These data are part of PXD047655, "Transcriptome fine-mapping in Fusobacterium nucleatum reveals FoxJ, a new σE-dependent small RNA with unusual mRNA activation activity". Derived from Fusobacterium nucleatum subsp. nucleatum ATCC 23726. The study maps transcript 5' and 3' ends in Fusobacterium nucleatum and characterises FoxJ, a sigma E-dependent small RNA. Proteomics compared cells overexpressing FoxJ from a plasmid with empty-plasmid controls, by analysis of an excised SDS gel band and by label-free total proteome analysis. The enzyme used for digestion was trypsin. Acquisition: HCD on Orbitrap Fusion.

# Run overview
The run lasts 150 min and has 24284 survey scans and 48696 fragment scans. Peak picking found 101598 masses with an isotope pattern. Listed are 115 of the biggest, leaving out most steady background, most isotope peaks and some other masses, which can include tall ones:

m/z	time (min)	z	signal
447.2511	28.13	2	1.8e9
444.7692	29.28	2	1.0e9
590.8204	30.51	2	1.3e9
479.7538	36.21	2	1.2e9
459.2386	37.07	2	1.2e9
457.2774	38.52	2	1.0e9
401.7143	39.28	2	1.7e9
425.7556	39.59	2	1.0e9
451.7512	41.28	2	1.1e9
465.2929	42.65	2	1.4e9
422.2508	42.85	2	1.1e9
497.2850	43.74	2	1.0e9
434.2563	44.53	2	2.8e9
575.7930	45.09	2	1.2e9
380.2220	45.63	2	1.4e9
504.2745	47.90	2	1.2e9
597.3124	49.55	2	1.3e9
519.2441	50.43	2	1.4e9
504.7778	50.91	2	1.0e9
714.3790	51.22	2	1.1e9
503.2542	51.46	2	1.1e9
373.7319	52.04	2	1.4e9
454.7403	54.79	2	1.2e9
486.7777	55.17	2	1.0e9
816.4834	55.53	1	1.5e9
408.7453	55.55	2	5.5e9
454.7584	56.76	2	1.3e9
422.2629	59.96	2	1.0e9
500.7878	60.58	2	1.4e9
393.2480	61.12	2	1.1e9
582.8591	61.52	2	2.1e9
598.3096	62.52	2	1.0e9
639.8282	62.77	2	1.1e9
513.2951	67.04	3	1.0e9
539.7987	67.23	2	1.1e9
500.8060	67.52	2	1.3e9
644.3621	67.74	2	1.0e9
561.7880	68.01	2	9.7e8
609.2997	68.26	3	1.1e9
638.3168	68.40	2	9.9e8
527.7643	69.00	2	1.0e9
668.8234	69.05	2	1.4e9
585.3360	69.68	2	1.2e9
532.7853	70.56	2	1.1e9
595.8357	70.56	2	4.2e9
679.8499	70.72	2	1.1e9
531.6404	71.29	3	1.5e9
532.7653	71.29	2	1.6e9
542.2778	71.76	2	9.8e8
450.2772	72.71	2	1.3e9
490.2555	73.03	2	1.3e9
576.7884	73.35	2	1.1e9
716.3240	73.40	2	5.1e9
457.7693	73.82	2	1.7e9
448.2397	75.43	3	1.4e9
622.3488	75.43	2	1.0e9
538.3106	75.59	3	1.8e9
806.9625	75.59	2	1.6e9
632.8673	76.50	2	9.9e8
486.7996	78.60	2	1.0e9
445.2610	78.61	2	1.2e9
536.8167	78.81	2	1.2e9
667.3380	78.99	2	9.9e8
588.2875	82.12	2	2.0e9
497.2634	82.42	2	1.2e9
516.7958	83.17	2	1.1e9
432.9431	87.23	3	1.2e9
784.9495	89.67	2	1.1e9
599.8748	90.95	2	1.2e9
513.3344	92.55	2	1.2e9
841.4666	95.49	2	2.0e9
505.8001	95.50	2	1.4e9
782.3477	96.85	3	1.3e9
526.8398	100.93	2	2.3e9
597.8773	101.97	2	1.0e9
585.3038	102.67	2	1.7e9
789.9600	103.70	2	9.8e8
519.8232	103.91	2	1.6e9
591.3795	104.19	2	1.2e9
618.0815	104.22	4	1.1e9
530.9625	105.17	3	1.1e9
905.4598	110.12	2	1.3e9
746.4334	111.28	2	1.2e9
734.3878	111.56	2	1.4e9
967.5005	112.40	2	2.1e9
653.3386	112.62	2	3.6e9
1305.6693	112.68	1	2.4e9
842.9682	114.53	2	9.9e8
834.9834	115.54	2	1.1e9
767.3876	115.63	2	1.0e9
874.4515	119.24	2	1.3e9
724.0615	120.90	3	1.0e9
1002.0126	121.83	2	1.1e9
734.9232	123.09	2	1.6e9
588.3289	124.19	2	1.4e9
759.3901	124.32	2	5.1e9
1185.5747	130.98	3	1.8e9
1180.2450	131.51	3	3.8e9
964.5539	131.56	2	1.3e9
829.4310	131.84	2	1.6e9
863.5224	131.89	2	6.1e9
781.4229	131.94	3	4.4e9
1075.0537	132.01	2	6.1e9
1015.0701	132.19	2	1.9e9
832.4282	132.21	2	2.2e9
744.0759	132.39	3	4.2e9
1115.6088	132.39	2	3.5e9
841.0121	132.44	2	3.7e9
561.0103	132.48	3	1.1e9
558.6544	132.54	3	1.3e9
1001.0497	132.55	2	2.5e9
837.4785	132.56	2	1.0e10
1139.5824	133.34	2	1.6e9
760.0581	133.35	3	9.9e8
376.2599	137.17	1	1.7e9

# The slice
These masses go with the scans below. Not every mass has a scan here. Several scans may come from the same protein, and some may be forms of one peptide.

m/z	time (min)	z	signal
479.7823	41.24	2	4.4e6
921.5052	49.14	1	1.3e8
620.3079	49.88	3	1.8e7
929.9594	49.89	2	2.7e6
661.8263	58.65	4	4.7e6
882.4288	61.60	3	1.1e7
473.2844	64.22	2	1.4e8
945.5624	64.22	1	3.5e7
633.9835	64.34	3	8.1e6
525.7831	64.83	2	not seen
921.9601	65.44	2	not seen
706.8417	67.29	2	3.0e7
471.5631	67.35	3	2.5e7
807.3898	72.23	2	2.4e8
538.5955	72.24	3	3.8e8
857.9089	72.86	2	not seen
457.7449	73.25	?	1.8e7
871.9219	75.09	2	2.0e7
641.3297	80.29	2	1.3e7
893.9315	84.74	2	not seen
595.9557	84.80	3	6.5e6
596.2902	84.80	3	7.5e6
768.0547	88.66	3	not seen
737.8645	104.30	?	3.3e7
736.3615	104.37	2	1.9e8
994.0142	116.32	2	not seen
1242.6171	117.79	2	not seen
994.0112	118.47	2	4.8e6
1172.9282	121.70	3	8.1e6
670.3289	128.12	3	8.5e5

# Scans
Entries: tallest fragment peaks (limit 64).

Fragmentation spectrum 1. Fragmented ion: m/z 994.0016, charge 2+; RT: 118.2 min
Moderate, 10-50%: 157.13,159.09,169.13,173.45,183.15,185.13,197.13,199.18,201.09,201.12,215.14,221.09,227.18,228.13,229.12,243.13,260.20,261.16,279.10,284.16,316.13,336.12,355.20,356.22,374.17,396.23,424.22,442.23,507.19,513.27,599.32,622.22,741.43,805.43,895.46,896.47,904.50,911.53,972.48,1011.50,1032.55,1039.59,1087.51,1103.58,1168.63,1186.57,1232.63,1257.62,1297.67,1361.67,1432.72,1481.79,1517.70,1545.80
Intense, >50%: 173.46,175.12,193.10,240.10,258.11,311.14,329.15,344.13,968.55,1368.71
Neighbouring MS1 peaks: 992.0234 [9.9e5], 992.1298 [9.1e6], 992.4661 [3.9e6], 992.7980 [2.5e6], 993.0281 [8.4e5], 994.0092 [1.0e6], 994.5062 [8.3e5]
Leading candidate: EQAIIAEEAGAVAVM[+15.9949]ALER
Confidence: high, 90%
Other contenders: n/a
Annotation: 175.12 is y1 | 228.13 is int GAV | 240.10 is b2-H2O | 258.11 is b2 | 311.14 is b3-H2O | 329.15 is b3 | 424.22 is b4-H2O | 442.23 is b4 | 741.43 is y7-CH4SO | 805.43 is y7 | 904.50 is y8 | 911.53 is y9-CH4SO | 968.55 is y10-CH4SO | 1032.55 is y10 | 1039.59 is y11-CH4SO | 1103.58 is y11 | 1168.63 is y12-CH4SO | 1232.63 is y12 | 1297.67 is y13-CH4SO | 1361.67 is y13 | 1368.71 is y14-CH4SO | 1432.72 is y14 | 1481.79 is y15-CH4SO | 1545.80 is y15

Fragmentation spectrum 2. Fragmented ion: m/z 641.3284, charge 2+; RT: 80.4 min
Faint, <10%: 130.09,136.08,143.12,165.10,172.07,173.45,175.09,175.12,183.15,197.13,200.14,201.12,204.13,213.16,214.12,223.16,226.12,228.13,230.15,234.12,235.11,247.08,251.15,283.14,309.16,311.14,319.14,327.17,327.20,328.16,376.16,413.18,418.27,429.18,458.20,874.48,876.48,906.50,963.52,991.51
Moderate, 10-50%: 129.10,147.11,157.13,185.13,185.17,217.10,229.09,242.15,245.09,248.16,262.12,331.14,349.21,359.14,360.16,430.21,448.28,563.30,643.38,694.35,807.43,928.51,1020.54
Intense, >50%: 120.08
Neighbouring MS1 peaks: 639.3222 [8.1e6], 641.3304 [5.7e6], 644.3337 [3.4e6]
Leading candidate: FNGGVIMDVTTK
Confidence: very high, 99%
Other contenders: n/a
Annotation: 120.08 is F immonium | 129.10 is y1-H2O | 130.09 is y1-NH3 | 147.11 is y1 | 172.07 is int NG | 185.17 is int VI-CO | 201.12 is int VT | 213.16 is int VI | 214.12 is int GGV | 229.09 is int NGG | 230.15 is y2-H2O | 234.12 is a2 | 245.09 is b2-NH3 | 247.08 is int MD | 248.16 is y2 | 262.12 is b2 | 319.14 is b3 | 327.20 is int GGVI | 328.16 is int NGGV | 349.21 is y3 | 359.14 is b4-NH3 | 360.16 is int IMD | 376.16 is b4 | 448.28 is y4 | 458.20 is b5-NH3 | 563.30 is y5 | 694.35 is y6 | 807.43 is y7 | 906.50 is y8 | 963.52 is y9 | 1020.54 is y10

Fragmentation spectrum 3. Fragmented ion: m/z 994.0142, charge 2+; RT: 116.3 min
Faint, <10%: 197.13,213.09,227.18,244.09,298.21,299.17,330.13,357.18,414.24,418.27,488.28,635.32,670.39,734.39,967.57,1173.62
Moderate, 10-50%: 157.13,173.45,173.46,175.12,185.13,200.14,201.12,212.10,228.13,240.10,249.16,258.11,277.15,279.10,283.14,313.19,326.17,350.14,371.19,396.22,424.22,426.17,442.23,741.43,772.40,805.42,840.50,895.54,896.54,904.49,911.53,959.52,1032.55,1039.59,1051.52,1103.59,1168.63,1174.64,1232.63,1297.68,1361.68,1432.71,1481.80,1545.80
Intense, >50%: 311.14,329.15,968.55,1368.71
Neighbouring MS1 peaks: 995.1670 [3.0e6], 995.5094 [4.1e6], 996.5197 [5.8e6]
The same precursor as scan 1, but 2 min earlier. Recurring here: that scan's y7, y8, y10, y11, y12, y13, y14 and y15.
Leading candidate: EQAIIAEEAGAVAVM[+15.9949]ALER
Confidence: very high, 99%
Other contenders: n/a
Annotation: 175.12 is y1 | 228.13 is int GAV | 240.10 is b2-H2O | 258.11 is b2 | 298.21 is int AII | 299.17 is int AGAV | 311.14 is b3-H2O | 313.19 is int QAI | 329.15 is b3 | 330.13 is int AEE | 414.24 is a4 | 424.22 is b4-H2O | 442.23 is b4 | 488.28 is y4 | 635.32 is y5 | 670.39 is y6-CH4SO | 734.39 is y6 | 741.43 is y7-CH4SO | 805.42 is y7 | 840.50 is y8-CH4SO | 904.49 is y8 | 911.53 is y9-CH4SO | 968.55 is y10-CH4SO | 1032.55 is y10 | 1039.59 is y11-CH4SO | 1103.59 is y11 | 1168.63 is y12-CH4SO | 1232.63 is y12 | 1297.68 is y13-CH4SO | 1361.68 is y13 | 1368.71 is y14-CH4SO | 1432.71 is y14 | 1481.80 is y15-CH4SO | 1545.80 is y15

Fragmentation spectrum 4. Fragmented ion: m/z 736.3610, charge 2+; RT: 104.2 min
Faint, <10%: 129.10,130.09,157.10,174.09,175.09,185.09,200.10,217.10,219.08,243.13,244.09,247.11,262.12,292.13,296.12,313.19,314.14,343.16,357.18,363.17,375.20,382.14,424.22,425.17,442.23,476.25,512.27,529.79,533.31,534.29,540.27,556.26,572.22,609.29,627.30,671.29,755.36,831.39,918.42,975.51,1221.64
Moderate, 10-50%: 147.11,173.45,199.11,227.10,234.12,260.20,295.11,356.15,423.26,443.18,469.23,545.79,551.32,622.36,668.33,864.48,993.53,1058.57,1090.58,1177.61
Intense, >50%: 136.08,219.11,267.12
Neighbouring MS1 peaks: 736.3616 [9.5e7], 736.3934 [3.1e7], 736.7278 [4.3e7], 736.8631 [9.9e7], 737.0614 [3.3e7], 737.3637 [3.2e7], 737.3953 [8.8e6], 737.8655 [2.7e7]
Leading candidate: YMSPEELAQYIK
Confidence: very high, 99%
Other contenders: n/a
Annotation: 129.10 is y1-H2O | 130.09 is y1-NH3 | 136.08 is Y immonium | 147.11 is y1 | 157.10 is int SP-CO | 185.09 is int SP | 199.11 is int PE-CO | 200.10 is int AQ | 219.08 is int MS | 227.10 is int PE | 243.13 is int EL | 260.20 is y2 | 267.12 is a2 | 292.13 is int QY | 295.11 is b2 | 296.12 is int SPE-H2O | 313.19 is int LAQ | 314.14 is int SPE | 356.15 is int PEE | 363.17 is int AQY | 382.14 is b3 | 423.26 is y3 | 442.23 is int ELAQ | 443.18 is int SPEE | 469.23 is int PEEL | 476.25 is int LAQY | 533.31 is y4-H2O | 534.29 is y4-NH3 | 540.27 is int PEELA | 545.79 is y9^2 | 551.32 is y4 | 622.36 is y5 | 668.33 is int PEELAQ | 864.48 is y7 | 975.51 is y8-H2O | 993.53 is y8 | 1090.58 is y9 | 1177.61 is y10

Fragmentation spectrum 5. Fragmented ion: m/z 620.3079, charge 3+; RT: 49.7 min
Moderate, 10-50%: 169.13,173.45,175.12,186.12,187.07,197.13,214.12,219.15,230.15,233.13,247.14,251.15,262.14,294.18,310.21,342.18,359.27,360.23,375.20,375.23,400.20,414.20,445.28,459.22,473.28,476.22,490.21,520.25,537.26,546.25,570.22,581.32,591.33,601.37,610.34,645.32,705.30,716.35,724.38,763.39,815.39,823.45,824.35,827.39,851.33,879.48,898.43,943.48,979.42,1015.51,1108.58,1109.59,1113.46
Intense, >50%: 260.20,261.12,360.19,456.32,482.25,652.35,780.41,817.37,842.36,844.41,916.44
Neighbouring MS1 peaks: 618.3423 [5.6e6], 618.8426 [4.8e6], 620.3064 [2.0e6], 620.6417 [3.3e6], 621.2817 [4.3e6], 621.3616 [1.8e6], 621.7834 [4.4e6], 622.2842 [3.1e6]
Leading candidate: TKGEAGTGDVVQAVSHM[+15.9949]R
Confidence: very high, 99%
Other contenders: n/a
Annotation: 175.12 is y1 | 230.15 is b2 | 414.20 is y7-NH3^2 | 459.22 is y3 | 482.25 is y4-CH4SO | 546.25 is y4 | 581.32 is y5-CH4SO | 645.32 is b7 | 652.35 is y6-CH4SO | 716.35 is y6 | 780.41 is y7-CH4SO | 815.39 is y16^2 | 817.37 is b9 | 827.39 is y7-NH3 | 844.41 is y7 | 879.48 is y8-CH4SO | 898.43 is b10-H2O | 916.44 is b10 | 943.48 is y8 | 1015.51 is b11

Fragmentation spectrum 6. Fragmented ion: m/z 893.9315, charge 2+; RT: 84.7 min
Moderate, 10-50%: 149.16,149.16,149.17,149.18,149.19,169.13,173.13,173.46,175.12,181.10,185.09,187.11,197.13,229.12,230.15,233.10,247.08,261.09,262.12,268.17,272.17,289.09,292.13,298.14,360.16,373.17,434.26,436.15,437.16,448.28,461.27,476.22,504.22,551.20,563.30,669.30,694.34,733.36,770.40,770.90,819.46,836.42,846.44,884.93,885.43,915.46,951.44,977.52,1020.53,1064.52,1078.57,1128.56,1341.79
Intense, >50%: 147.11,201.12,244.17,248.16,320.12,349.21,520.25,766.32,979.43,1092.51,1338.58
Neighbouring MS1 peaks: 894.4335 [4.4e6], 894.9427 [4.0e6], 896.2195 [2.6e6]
Leading candidate: MDTRFN[+0.9840]GGVIMDVTTK with an M+1 precursor
Confidence: high, 90%
Other contenders: n/a
Annotation: 147.11 is y1 | 173.13 is int VT-CO | 201.12 is int VT | 230.15 is y2-H2O | 247.08 is b2 | 248.16 is y2 | 320.12 is a3 | 349.21 is y3 | 360.16 is int IMD | 448.28 is y4 | 504.22 is b4 | 520.25 is int DTRF | 563.30 is y5 | 694.34 is y6 | 766.32 is b6 | 770.40 is y14^2 | 770.90 is y14^2 M+1 | 951.44 is a9 | 979.43 is b9 | 1020.53 is y10 | 1064.52 is a10 | 1092.51 is b10 | 1338.58 is b12

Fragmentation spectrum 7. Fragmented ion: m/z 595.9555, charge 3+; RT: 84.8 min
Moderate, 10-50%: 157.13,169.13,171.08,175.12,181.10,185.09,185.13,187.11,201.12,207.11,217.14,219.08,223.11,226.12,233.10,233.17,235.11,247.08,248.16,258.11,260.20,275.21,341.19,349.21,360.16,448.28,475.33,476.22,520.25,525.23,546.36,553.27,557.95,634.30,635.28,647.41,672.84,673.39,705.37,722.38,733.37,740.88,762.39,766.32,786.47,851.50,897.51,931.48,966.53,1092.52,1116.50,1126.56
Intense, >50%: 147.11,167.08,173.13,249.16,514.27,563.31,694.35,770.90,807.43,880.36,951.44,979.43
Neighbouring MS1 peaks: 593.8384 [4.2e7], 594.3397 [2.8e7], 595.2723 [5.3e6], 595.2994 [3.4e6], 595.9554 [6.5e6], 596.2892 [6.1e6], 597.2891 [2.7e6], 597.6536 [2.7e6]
Relative to scan 2, the neutral mass is about 504.20 Da heavier. Recurring here: that scan's y1, y2, y3, y4, y5, y6 and y7. Moved by the same mass: scan 2's b2 to 766.32 (b6 here), b4 to 880.36 (b8 here).
Leading candidate: MDTRFN[+0.9840]GGVIMDVTTK
Confidence: high, 95%
Other contenders: n/a
Annotation: 147.11 is y1 | 219.08 is a2 | 247.08 is b2 | 248.16 is y2 | 349.21 is y3 | 360.16 is int IMD | 448.28 is y4 | 476.22 is int RFN[+0.9840]G | 520.25 is int DTRF | 563.31 is y5 | 694.35 is y6 | 766.32 is b6 | 807.43 is y7 | 880.36 is b8 | 951.44 is a9 | 979.43 is b9 | 1092.52 is b10

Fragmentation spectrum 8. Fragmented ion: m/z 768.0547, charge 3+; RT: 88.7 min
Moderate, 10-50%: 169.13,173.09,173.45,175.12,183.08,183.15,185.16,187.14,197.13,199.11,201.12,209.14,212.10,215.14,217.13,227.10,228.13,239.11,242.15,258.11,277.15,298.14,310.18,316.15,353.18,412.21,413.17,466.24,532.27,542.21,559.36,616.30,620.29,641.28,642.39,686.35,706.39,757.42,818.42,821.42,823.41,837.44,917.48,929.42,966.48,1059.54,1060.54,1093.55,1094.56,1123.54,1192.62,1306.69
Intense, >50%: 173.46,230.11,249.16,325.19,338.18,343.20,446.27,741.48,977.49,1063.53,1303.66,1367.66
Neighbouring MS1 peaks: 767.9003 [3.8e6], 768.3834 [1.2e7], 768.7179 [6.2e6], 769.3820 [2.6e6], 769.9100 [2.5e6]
Leading candidate: EAGIQVTHVPFGGSTDM[+15.9949]ISALR
Confidence: high, 90%
Other contenders: n/a
Annotation: 173.09 is a2 | 175.12 is y1 | 183.08 is b2-H2O | 230.11 is a3 | 258.11 is b3 | 338.18 is int VTH | 353.18 is b4-H2O | 446.27 is y4 | 466.24 is int QVTH | 559.36 is y5 | 642.39 is y6-CH4SO | 706.39 is y6 | 757.42 is y7-CH4SO | 818.42 is b8-H2O | 821.42 is y7 | 917.48 is b9-H2O | 966.48 is y18^2 | 1059.54 is y11-CH4SO | 1060.54 is y11-CH4SO M+1 | 1123.54 is y11 | 1303.66 is y13-CH4SO | 1367.66 is y13
Another precursor seems to contribute: AGIVC[+57.0215]EGANGPITPEADEVLYK, charge 3, m/z 768.38; its peaks: 242.15 is b3 | 310.18 is y2 | 837.44 is y7 | 929.42 is b10 | 1063.53 is y9

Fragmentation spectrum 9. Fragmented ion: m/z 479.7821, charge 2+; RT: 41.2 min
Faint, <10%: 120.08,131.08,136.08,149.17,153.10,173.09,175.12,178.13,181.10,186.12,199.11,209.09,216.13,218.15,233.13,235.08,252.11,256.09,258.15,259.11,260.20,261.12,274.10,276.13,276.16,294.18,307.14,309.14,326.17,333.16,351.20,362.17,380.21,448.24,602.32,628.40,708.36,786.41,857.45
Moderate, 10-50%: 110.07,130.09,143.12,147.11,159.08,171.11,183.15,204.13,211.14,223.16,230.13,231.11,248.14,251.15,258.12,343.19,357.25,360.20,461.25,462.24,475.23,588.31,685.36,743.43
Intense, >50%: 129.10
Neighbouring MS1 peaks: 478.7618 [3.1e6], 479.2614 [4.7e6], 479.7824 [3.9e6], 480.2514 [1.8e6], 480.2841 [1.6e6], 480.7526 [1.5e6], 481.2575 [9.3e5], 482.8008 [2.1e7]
Leading candidate: SKN[+0.9840]ASLPLK
Confidence: very high, 99%
Other contenders: n/a
Annotation: 129.10 is y1-H2O | 130.09 is y1-NH3 | 147.11 is y1 | 199.11 is b2-NH3 | 216.13 is b2 | 260.20 is y2 | 357.25 is y3 | 602.32 is b6 | 628.40 is y6 | 743.43 is y7

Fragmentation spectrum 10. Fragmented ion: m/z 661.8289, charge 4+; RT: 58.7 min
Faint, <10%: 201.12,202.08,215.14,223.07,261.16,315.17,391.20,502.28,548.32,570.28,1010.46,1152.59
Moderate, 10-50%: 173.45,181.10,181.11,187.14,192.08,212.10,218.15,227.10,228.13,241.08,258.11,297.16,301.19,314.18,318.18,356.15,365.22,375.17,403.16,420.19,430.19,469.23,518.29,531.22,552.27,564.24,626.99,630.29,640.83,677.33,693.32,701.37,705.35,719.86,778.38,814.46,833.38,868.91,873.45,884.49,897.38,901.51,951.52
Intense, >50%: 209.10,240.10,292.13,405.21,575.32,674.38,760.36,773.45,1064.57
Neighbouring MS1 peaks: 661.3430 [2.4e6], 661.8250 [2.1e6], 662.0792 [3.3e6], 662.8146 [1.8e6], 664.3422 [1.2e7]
Leading candidate: AHPEELTISNNGTGASNHIGAAHFAK
Confidence: very high, 99%
Other contenders: n/a
Annotation: 181.11 is a2 | 201.12 is y2-NH3 | 209.10 is b2 | 218.15 is y2 | 297.16 is int ISN-H2O | 315.17 is int ISN | 356.15 is int PEE | 365.22 is y3 | 469.23 is int PEEL | 502.28 is y4 | 564.24 is b5 | 570.28 is int PEELT | 640.83 is y13^2 | 677.33 is b6 | 701.37 is y7 | 719.86 is y15^2 | 760.36 is b7-H2O | 778.38 is b7 | 814.46 is y8 | 868.91 is y18-NH3^2 | 873.45 is b8-H2O | 951.52 is y9 | 1152.59 is y11
Another precursor seems to contribute: EQYQVVGISGNK, charge 2, m/z 661.34; its peaks: 258.11 is b2 | 261.16 is y2 | 318.18 is y3 | 405.21 is y4 | 518.29 is y5 | 575.32 is y6 | 674.38 is y7 | 773.45 is y8 | 901.51 is y9 | 1064.57 is y10

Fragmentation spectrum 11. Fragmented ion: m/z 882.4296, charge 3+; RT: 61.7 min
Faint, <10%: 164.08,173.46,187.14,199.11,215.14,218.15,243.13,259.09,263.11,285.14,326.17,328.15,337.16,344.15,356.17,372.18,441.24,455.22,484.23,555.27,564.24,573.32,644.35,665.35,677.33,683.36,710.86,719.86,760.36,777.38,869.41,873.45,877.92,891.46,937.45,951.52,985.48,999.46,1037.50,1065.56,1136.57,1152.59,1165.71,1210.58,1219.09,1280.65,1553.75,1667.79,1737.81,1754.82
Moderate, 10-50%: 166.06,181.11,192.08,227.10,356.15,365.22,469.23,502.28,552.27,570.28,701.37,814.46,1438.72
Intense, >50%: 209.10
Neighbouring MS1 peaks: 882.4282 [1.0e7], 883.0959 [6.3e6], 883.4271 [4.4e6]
Relative to scan 10, this peptide measures about 0.98 Da heavier. Recurring here: that scan's y2, y3, y4, y7, y8, y9, y11 and y15^2.
Leading candidate: AHPEELTISNN[+0.9840]GTGASNHIGAAHFAK
Confidence: very high, 99%
Other contenders: n/a
Annotation: 181.11 is a2 | 187.14 is int LT-CO | 199.11 is int PE-CO | 209.10 is b2 | 215.14 is int LT | 218.15 is y2 | 227.10 is int PE | 243.13 is int EL | 259.09 is int EE | 285.14 is int HF | 337.16 is int GAAH | 356.15 is int PEE | 356.17 is int AHF | 365.22 is y3 | 372.18 is int EEL | 469.23 is int PEEL | 502.28 is y4 | 564.24 is b5 | 570.28 is int PEELT | 573.32 is y5 | 644.35 is y6 | 677.33 is b6 | 683.36 is int PEELTI | 701.37 is y7 | 710.86 is y15-H2O^2 | 719.86 is y15^2 | 760.36 is b7-H2O | 777.38 is y16^2 | 814.46 is y8 | 869.41 is y18-NH3^2 | 873.45 is b8-H2O | 877.92 is y18^2 | 891.46 is b8 | 951.52 is y9 | 1065.56 is y10 | 1152.59 is y11 | 1210.58 is y24-NH3^2 | 1219.09 is y24^2 | 1280.65 is y13 | 1438.72 is y15 | 1553.75 is y16 | 1667.79 is y17 | 1737.81 is y18-NH3 | 1754.82 is y18

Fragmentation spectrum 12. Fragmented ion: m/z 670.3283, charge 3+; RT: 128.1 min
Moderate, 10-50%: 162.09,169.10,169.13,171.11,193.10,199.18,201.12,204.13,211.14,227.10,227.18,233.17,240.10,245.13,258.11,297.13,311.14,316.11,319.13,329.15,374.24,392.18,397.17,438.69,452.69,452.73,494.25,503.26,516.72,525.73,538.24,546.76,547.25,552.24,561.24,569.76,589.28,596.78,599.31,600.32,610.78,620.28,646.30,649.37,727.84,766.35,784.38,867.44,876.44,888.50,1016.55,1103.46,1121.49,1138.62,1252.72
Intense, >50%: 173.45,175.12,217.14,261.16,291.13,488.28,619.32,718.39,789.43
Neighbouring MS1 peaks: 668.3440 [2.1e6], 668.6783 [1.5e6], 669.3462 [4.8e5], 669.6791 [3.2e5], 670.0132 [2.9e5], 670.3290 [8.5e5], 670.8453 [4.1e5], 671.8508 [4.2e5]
Compared with scan 3, the neutral mass is about 21.95 Da heavier. Recurring here: scan 3's b2, b3, y1 and y4.
Leading candidate: EQAIIAEEAGAVAVMALER and a calcium ion in place of two protons (+37.947 Da), position not fixed by the fragments
Confidence: high, 90%
Other contenders: n/a
Annotation: 175.12 is y1 | 240.10 is b2-H2O | 258.11 is b2 | 311.14 is b3-H2O | 329.15 is b3 | 488.28 is y4 | 619.32 is y5 | 718.39 is y6 | 727.84 is y14^2 | 784.38 is y15^2 | 789.43 is y7 | 867.44 is y17-H2O^2 | 876.44 is y17^2 | 888.50 is y8 | 1016.55 is y10 | 1103.46 is b11-H2O | 1121.49 is b11

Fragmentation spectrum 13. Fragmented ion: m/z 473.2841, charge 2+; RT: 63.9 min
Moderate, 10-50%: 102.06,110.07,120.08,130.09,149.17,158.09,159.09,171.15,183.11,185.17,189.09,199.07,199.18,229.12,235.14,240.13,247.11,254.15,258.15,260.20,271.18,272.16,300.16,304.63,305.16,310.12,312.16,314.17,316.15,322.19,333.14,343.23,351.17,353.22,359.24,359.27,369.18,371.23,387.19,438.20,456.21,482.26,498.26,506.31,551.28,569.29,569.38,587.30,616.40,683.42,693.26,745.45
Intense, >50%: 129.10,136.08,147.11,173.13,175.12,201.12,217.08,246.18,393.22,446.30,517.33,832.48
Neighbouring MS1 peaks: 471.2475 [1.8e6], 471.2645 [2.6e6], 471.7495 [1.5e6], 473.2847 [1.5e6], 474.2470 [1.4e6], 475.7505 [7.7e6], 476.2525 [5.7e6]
Leading candidate: ISEVASLVK
Confidence: very high, 99%
Other contenders: n/a
Annotation: 102.06 is E immonium | 129.10 is y1-H2O | 130.09 is y1-NH3 | 147.11 is y1 | 173.13 is a2 | 183.11 is b2-H2O | 201.12 is b2 | 240.13 is int VAS-H2O | 246.18 is y2 | 254.15 is int ASL-H2O | 258.15 is int VAS | 272.16 is int ASL | 300.16 is int EVA | 312.16 is b3-H2O | 316.15 is int SEV | 359.27 is y3 | 371.23 is int VASL | 387.19 is int SEVA | 446.30 is y4 | 482.26 is b5-H2O | 517.33 is y5 | 569.29 is b6-H2O | 587.30 is b6 | 616.40 is y6 | 745.45 is y7 | 832.48 is y8

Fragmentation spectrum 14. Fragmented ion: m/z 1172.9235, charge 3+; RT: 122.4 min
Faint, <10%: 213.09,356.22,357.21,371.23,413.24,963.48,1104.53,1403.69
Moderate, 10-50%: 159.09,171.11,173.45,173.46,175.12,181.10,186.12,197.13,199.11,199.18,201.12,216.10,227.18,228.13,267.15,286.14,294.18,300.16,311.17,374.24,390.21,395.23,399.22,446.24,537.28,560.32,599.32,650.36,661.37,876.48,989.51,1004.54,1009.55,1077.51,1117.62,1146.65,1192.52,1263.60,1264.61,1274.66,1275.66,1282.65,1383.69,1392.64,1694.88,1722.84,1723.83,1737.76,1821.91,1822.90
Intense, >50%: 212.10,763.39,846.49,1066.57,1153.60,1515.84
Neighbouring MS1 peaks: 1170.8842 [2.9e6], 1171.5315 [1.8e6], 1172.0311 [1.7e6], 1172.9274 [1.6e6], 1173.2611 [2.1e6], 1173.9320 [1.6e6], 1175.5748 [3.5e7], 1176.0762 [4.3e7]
Leading candidate: LLASFTEN[+0.9840]RLEGFEDVPTLTESGYPVIFGSAR
Confidence: moderate, 65%
Other contenders: LLASFTENRLEGFEDVPTLTESGYPVIFGSAR with an M+1 precursor (very low, 5%)
Annotation (best match): 175.12 is y1 | 199.18 is a2 | 216.10 is int GSA | 227.18 is b2 | 300.16 is int LEG | 390.21 is y4 | 413.24 is int PTLT | 537.28 is y5 | 650.36 is y6 | 846.49 is y8 | 1009.55 is y9 | 1066.57 is y10 | 1153.60 is y11 | 1275.66 is b11 | 1282.65 is y12 | 1383.69 is y13 | 1694.88 is y16 | 1723.83 is b15 | 1822.90 is b16

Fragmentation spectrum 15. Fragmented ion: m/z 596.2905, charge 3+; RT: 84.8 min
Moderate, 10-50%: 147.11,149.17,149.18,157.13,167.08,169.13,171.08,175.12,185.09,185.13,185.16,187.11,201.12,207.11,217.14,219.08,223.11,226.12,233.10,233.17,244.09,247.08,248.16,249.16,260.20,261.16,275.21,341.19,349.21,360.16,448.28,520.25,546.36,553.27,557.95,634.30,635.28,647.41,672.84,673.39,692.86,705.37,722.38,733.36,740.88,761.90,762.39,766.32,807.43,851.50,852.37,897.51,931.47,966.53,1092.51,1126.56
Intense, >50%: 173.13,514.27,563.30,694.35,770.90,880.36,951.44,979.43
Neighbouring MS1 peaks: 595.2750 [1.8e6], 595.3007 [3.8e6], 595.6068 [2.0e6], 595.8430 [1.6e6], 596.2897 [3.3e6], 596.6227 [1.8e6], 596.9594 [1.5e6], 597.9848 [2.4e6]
Leading candidate: MDTRFN[+0.9840]GGVIMDVTTK with an M+1 precursor
Confidence: high, 90%
Other contenders: n/a
Annotation: 147.11 is y1 | 219.08 is a2 | 247.08 is b2 | 248.16 is y2 | 349.21 is y3 | 360.16 is int IMD | 448.28 is y4 | 520.25 is int DTRF | 563.30 is y5 | 694.35 is y6 | 766.32 is b6 | 807.43 is y7 | 852.37 is a8 | 880.36 is b8 | 951.44 is a9 | 979.43 is b9 | 1092.51 is b10

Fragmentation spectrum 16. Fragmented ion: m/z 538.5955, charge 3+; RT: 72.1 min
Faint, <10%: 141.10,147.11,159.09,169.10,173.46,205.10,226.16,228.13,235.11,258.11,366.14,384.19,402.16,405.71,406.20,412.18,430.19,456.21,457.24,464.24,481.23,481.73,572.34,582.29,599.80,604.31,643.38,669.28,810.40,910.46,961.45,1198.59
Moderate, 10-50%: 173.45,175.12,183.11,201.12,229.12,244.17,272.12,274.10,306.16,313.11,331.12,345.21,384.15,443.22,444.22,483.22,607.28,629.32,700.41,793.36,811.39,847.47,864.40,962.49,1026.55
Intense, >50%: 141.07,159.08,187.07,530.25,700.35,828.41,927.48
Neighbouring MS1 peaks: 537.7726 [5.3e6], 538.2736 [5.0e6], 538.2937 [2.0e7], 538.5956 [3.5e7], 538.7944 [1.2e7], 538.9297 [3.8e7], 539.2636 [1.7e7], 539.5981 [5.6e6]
Leading candidate: GEAGTGDVVQAVSHMR
Confidence: very high, 99%
Other contenders: n/a
Annotation: 159.08 is a2 | 175.12 is y1 | 187.07 is b2 | 228.13 is int VQ | 258.11 is b3 | 272.12 is int GDV | 274.10 is int TGD | 306.16 is y2 | 331.12 is int GTGD | 405.71 is y7-H2O^2 | 406.20 is y7-NH3^2 | 443.22 is y3 | 464.24 is y8^2 | 530.25 is y4 | 599.80 is y11^2 | 629.32 is y5 | 669.28 is b8-H2O | 700.35 is y6 | 810.40 is y7-H2O | 811.39 is y7-NH3 | 828.41 is y7 | 910.46 is y8-NH3 | 927.48 is y8 | 1026.55 is y9 | 1198.59 is y11
Another precursor seems to contribute: IDFGANITPK, charge 2, m/z 538.29; its peaks: 147.11 is y1 | 229.12 is b2 | 244.17 is y2 | 345.21 is y3 | 572.34 is y5 | 643.38 is y6 | 847.47 is y8 | 962.49 is y9

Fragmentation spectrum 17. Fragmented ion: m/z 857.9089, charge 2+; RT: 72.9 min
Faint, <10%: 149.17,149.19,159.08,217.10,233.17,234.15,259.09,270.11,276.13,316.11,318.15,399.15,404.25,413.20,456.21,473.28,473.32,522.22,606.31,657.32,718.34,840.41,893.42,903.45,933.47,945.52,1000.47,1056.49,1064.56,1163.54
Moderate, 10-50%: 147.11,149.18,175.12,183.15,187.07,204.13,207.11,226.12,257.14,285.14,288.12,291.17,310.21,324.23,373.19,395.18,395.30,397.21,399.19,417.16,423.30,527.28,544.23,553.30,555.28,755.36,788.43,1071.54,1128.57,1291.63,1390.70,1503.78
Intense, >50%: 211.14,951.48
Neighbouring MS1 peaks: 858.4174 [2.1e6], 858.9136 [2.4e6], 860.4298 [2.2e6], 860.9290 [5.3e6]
Leading candidate: unknown

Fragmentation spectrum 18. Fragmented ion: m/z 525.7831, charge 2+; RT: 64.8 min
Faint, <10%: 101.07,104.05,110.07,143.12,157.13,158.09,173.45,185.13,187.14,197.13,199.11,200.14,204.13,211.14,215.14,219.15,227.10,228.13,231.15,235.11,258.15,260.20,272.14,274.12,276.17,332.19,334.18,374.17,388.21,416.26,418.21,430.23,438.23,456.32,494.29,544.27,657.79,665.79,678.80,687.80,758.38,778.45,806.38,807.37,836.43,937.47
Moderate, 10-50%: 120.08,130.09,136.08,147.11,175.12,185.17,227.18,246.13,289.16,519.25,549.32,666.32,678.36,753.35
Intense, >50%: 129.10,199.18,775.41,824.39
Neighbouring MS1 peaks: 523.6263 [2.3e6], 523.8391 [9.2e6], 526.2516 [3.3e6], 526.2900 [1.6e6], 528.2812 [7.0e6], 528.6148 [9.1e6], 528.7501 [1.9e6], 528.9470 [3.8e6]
Leading candidate: LLASFTENR
Confidence: very high, 99%
Other contenders: n/a
Annotation: 120.08 is F immonium | 157.13 is int LA-CO | 158.09 is y1-NH3 | 175.12 is y1 | 185.13 is int LA | 199.18 is a2 | 227.18 is b2 | 235.11 is int SF | 272.14 is y2-NH3 | 289.16 is y2 | 418.21 is y3 | 519.25 is y4 | 666.32 is y5 | 753.35 is y6 | 806.38 is y7-H2O | 807.37 is y7-NH3 | 824.39 is y7 | 937.47 is y8

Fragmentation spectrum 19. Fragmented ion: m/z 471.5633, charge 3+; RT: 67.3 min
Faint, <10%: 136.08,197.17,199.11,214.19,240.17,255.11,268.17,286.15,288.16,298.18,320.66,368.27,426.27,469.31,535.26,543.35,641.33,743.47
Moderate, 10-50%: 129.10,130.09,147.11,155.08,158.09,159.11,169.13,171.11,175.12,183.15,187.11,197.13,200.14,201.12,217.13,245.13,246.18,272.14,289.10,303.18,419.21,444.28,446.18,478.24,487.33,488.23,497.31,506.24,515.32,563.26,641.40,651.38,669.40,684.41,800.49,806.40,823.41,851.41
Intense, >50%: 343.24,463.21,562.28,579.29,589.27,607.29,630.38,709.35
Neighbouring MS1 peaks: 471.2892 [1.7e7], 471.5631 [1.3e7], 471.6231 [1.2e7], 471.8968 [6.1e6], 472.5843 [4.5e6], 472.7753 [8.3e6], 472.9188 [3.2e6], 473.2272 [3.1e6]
Leading candidate: RDFSTPFVC[+57.0215]GAR
Confidence: very high, 99%
Other contenders: n/a
Annotation: 158.09 is y1-NH3 | 175.12 is y1 | 255.11 is b2-NH3 | 272.14 is b2 | 286.15 is y3-NH3 | 289.10 is int C[+57.0215]GA | 303.18 is y3 | 419.21 is b3 | 446.18 is y4-NH3 | 463.21 is y4 | 478.24 is a4 | 488.23 is b4-H2O | 506.24 is b4 | 562.28 is y5 | 579.29 is a5 | 589.27 is b5-H2O | 607.29 is b5 | 709.35 is y6 | 806.40 is y7 | 823.41 is a7 | 851.41 is b7
Another precursor seems to contribute: KISSVPGISVTPVK, charge 3, m/z 471.29; its peaks: 147.11 is y1 | 246.18 is y2 | 343.24 is y3 | 444.28 is y4 | 515.32 is b5 | 543.35 is y5 | 630.38 is y6 | 669.40 is b7 | 743.47 is y7 | 800.49 is y8

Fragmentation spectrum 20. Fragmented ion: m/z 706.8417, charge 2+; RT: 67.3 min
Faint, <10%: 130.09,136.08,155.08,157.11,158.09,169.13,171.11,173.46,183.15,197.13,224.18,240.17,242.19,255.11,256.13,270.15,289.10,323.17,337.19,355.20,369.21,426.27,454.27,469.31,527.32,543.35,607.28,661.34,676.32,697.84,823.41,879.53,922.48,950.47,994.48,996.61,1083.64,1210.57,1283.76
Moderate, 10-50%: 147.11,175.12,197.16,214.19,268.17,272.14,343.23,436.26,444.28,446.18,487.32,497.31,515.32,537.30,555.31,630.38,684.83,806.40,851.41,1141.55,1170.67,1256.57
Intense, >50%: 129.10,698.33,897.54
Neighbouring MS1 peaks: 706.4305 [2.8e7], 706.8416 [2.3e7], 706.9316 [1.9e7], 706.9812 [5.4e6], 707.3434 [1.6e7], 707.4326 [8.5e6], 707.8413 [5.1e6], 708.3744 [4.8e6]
Same neutral mass as scan 19, at another charge and at about the same time. Shared peaks include that scan's b2, b5, b7, y1 and y7.
Leading candidate: RDFSTPFVC[+57.0215]GAR
Confidence: very high, 99%
Other contenders: n/a
Annotation: 157.11 is y1-H2O | 158.09 is y1-NH3 | 175.12 is y1 | 255.11 is b2-NH3 | 272.14 is b2 | 289.10 is int C[+57.0215]GA | 446.18 is y4-NH3 | 607.28 is b5 | 697.84 is parent-H2O^2 | 698.33 is parent-NH3^2 | 806.40 is y7 | 823.41 is a7 | 851.41 is b7 | 922.48 is a8 | 950.47 is b8 | 994.48 is y9 | 1141.55 is y10 | 1256.57 is y11
Another precursor seems to contribute: KISSVPGISVTPVK, charge 2, m/z 706.43; its peaks: 147.11 is y1 | 242.19 is b2 | 343.23 is y3 | 444.28 is y4 | 515.32 is b5 | 543.35 is y5 | 630.38 is y6 | 897.54 is y9 | 996.61 is y10 | 1083.64 is y11 | 1170.67 is y12 | 1283.76 is y13

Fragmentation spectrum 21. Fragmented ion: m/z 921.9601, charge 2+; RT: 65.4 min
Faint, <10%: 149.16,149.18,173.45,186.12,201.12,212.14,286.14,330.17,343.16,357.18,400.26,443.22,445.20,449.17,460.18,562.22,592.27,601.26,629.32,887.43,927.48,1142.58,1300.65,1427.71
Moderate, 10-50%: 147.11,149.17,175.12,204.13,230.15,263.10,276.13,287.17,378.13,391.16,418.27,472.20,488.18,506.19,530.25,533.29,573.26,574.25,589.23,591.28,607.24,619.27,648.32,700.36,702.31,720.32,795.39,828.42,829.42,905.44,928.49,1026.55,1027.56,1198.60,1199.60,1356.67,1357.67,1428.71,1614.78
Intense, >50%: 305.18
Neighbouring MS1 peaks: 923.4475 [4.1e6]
Compared with scan 5, this peptide measures about 16.00 Da lighter. Shared peaks include that scan's b2 and y1. Shifted by that mass: that scan's y3 to 443.22, y4 to 530.25, y6 to 700.36, y7 to 828.42, y8 to 927.48.
Leading candidate: TKGEAGTGDVVQAVSHMR
Confidence: very high, 99%
Other contenders: n/a
Annotation: 175.12 is y1 | 212.14 is b2-H2O | 230.15 is b2 | 287.17 is b3 | 443.22 is y3 | 530.25 is y4 | 629.32 is y5 | 700.36 is y6 | 828.42 is y7 | 927.48 is y8 | 1026.55 is y9 | 1198.60 is y11 | 1356.67 is y13 | 1427.71 is y14

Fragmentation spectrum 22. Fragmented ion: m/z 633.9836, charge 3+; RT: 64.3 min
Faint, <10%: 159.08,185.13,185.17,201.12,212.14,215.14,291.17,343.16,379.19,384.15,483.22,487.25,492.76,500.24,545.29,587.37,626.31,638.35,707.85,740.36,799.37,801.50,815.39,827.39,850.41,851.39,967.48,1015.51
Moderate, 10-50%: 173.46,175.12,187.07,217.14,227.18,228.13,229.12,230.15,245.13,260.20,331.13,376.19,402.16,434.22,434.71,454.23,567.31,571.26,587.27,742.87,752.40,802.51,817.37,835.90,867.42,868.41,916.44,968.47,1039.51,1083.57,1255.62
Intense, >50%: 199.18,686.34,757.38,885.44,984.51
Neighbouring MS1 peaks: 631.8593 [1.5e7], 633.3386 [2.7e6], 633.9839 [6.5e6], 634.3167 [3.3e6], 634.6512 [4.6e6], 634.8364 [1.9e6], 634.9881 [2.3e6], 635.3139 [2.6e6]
Relative to scan 21, this peptide measures about 57.02 Da heavier. Shared peaks include scan 21's b2 and y1. Moved by the same mass: that scan's y3 to 500.24, y4 to 587.27, y5 to 686.34, y6 to 757.38, y7 to 885.44.
Leading candidate: TKGEAGTGDVVQAVSH[+57.0215]MR
Confidence: moderate, 70%
Other contenders: n/a
Annotation: 159.08 is int GT | 175.12 is y1 | 187.07 is int GE | 212.14 is b2-H2O | 228.13 is int VQ | 230.15 is b2 | 331.13 is int GTGD | 343.16 is b8-NH3^2 | 379.19 is y6^2 | 434.22 is y7-H2O^2 | 434.71 is y7-NH3^2 | 483.22 is y3-NH3 | 487.25 is b5 | 492.76 is y8^2 | 500.24 is y3 | 587.27 is y4 | 686.34 is y5 | 740.36 is y6-NH3 | 742.87 is y14^2 | 757.38 is y6 | 799.37 is b9-H2O | 817.37 is b9 | 827.39 is y16-NH3^2 | 835.90 is y16^2 | 867.42 is y7-H2O | 868.41 is y7-NH3 | 885.44 is y7 | 916.44 is b10 | 967.48 is y8-NH3 | 984.51 is y8 | 1015.51 is b11 | 1083.57 is y9 | 1255.62 is y11

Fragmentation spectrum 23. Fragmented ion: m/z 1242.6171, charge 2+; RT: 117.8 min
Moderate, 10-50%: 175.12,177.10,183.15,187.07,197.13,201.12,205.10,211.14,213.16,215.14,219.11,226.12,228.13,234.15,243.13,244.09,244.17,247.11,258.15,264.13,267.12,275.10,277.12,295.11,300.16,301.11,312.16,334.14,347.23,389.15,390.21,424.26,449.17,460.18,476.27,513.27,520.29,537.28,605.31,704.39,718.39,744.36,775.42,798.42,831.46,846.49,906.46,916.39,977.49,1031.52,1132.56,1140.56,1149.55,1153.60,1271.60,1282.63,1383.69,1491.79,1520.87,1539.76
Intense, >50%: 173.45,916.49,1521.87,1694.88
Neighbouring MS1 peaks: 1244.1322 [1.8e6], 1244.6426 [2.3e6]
Leading candidate: LEGFEDVPTLTESGYPVIFGSAR
Confidence: high, 90%
Other contenders: n/a
Annotation: 175.12 is y1 | 215.14 is a2 | 243.13 is b2 | 300.16 is b3 | 312.16 is int DVP | 334.14 is int EGF | 390.21 is y4 | 449.17 is int GFED | 537.28 is y5 | 846.49 is y8 | 1153.60 is y11 | 1383.69 is y13 | 1694.88 is y16

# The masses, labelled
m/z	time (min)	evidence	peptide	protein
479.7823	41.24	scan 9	SKN[+0.9840]ASLPLK	Recombinase RecA (D5RCY7)
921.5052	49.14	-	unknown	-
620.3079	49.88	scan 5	TKGEAGTGDVVQAVSHM[+15.9949]R	pdxS
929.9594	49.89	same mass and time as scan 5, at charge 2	TKGEAGTGDVVQAVSHM[+15.9949]R	pdxS
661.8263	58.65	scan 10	AHPEELTISNNGTGASNHIGAAHFAK	Recombinase RecA (D5RCY7)
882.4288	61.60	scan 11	AHPEELTISNN[+0.9840]GTGASNHIGAAHFAK	Recombinase RecA (D5RCY7)
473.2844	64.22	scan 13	ISEVASLVK	Recombinase RecA (D5RCY7)
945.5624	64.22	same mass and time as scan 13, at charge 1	ISEVASLVK	Recombinase RecA (D5RCY7)
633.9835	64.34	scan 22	TKGEAGTGDVVQAVSH[+57.0215]MR (uncertain)	pdxS, if the peptide is right
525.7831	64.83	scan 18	LLASFTENR	Recombinase RecA (D5RCY7)
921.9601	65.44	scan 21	TKGEAGTGDVVQAVSHMR	pdxS
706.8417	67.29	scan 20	RDFSTPFVC[+57.0215]GAR	pdxS
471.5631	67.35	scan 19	RDFSTPFVC[+57.0215]GAR	pdxS
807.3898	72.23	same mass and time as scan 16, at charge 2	GEAGTGDVVQAVSHMR	pdxS
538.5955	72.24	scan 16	GEAGTGDVVQAVSHMR	pdxS
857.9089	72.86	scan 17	unknown	-
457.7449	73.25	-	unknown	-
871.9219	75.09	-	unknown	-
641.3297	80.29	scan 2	FNGGVIMDVTTK	pdxS
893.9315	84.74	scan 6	MDTRFN[+0.9840]GGVIMDVTTK with an M+1 precursor	pdxS
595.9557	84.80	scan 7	MDTRFN[+0.9840]GGVIMDVTTK	pdxS
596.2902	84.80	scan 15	MDTRFN[+0.9840]GGVIMDVTTK with an M+1 precursor	pdxS
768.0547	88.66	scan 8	EAGIQVTHVPFGGSTDM[+15.9949]ISALR	Recombinase RecA (D5RCY7)
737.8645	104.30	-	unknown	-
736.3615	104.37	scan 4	YMSPEELAQYIK	Recombinase RecA (D5RCY7)
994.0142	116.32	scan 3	EQAIIAEEAGAVAVM[+15.9949]ALER	pdxS
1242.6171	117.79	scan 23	LEGFEDVPTLTESGYPVIFGSAR	Recombinase RecA (D5RCY7)
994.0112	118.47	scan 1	EQAIIAEEAGAVAVM[+15.9949]ALER	pdxS
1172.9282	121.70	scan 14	LLASFTEN[+0.9840]RLEGFEDVPTLTESGYPVIFGSAR (uncertain)	Recombinase RecA (D5RCY7), if the peptide is right
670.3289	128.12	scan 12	EQAIIAEEAGAVAVMALER and a calcium ion in place of two protons (+37.947 Da), position not fixed by the fragments	pdxS

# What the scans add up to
- Scans 1, 2, 3, 5, 6, 7, 12, 15, 16, 19, 20 and 21: 6 peptides of Pyridoxal 5'-phosphate synthase subunit PdxS (pdxS, Q8RDP7). These scans cover residues 1-35, 107-118 and 136-153 of its 280 residues. Scan 22 may belong here too.
- Scans 4, 8, 9, 10, 11, 13, 18 and 23: 7 peptides of Recombinase RecA (HMPREF0397_1072, D5RCY7). These scans cover residues 153-200, 211-219, 225-256 and 289-309 of its 325 residues. Scan 14 may belong here too.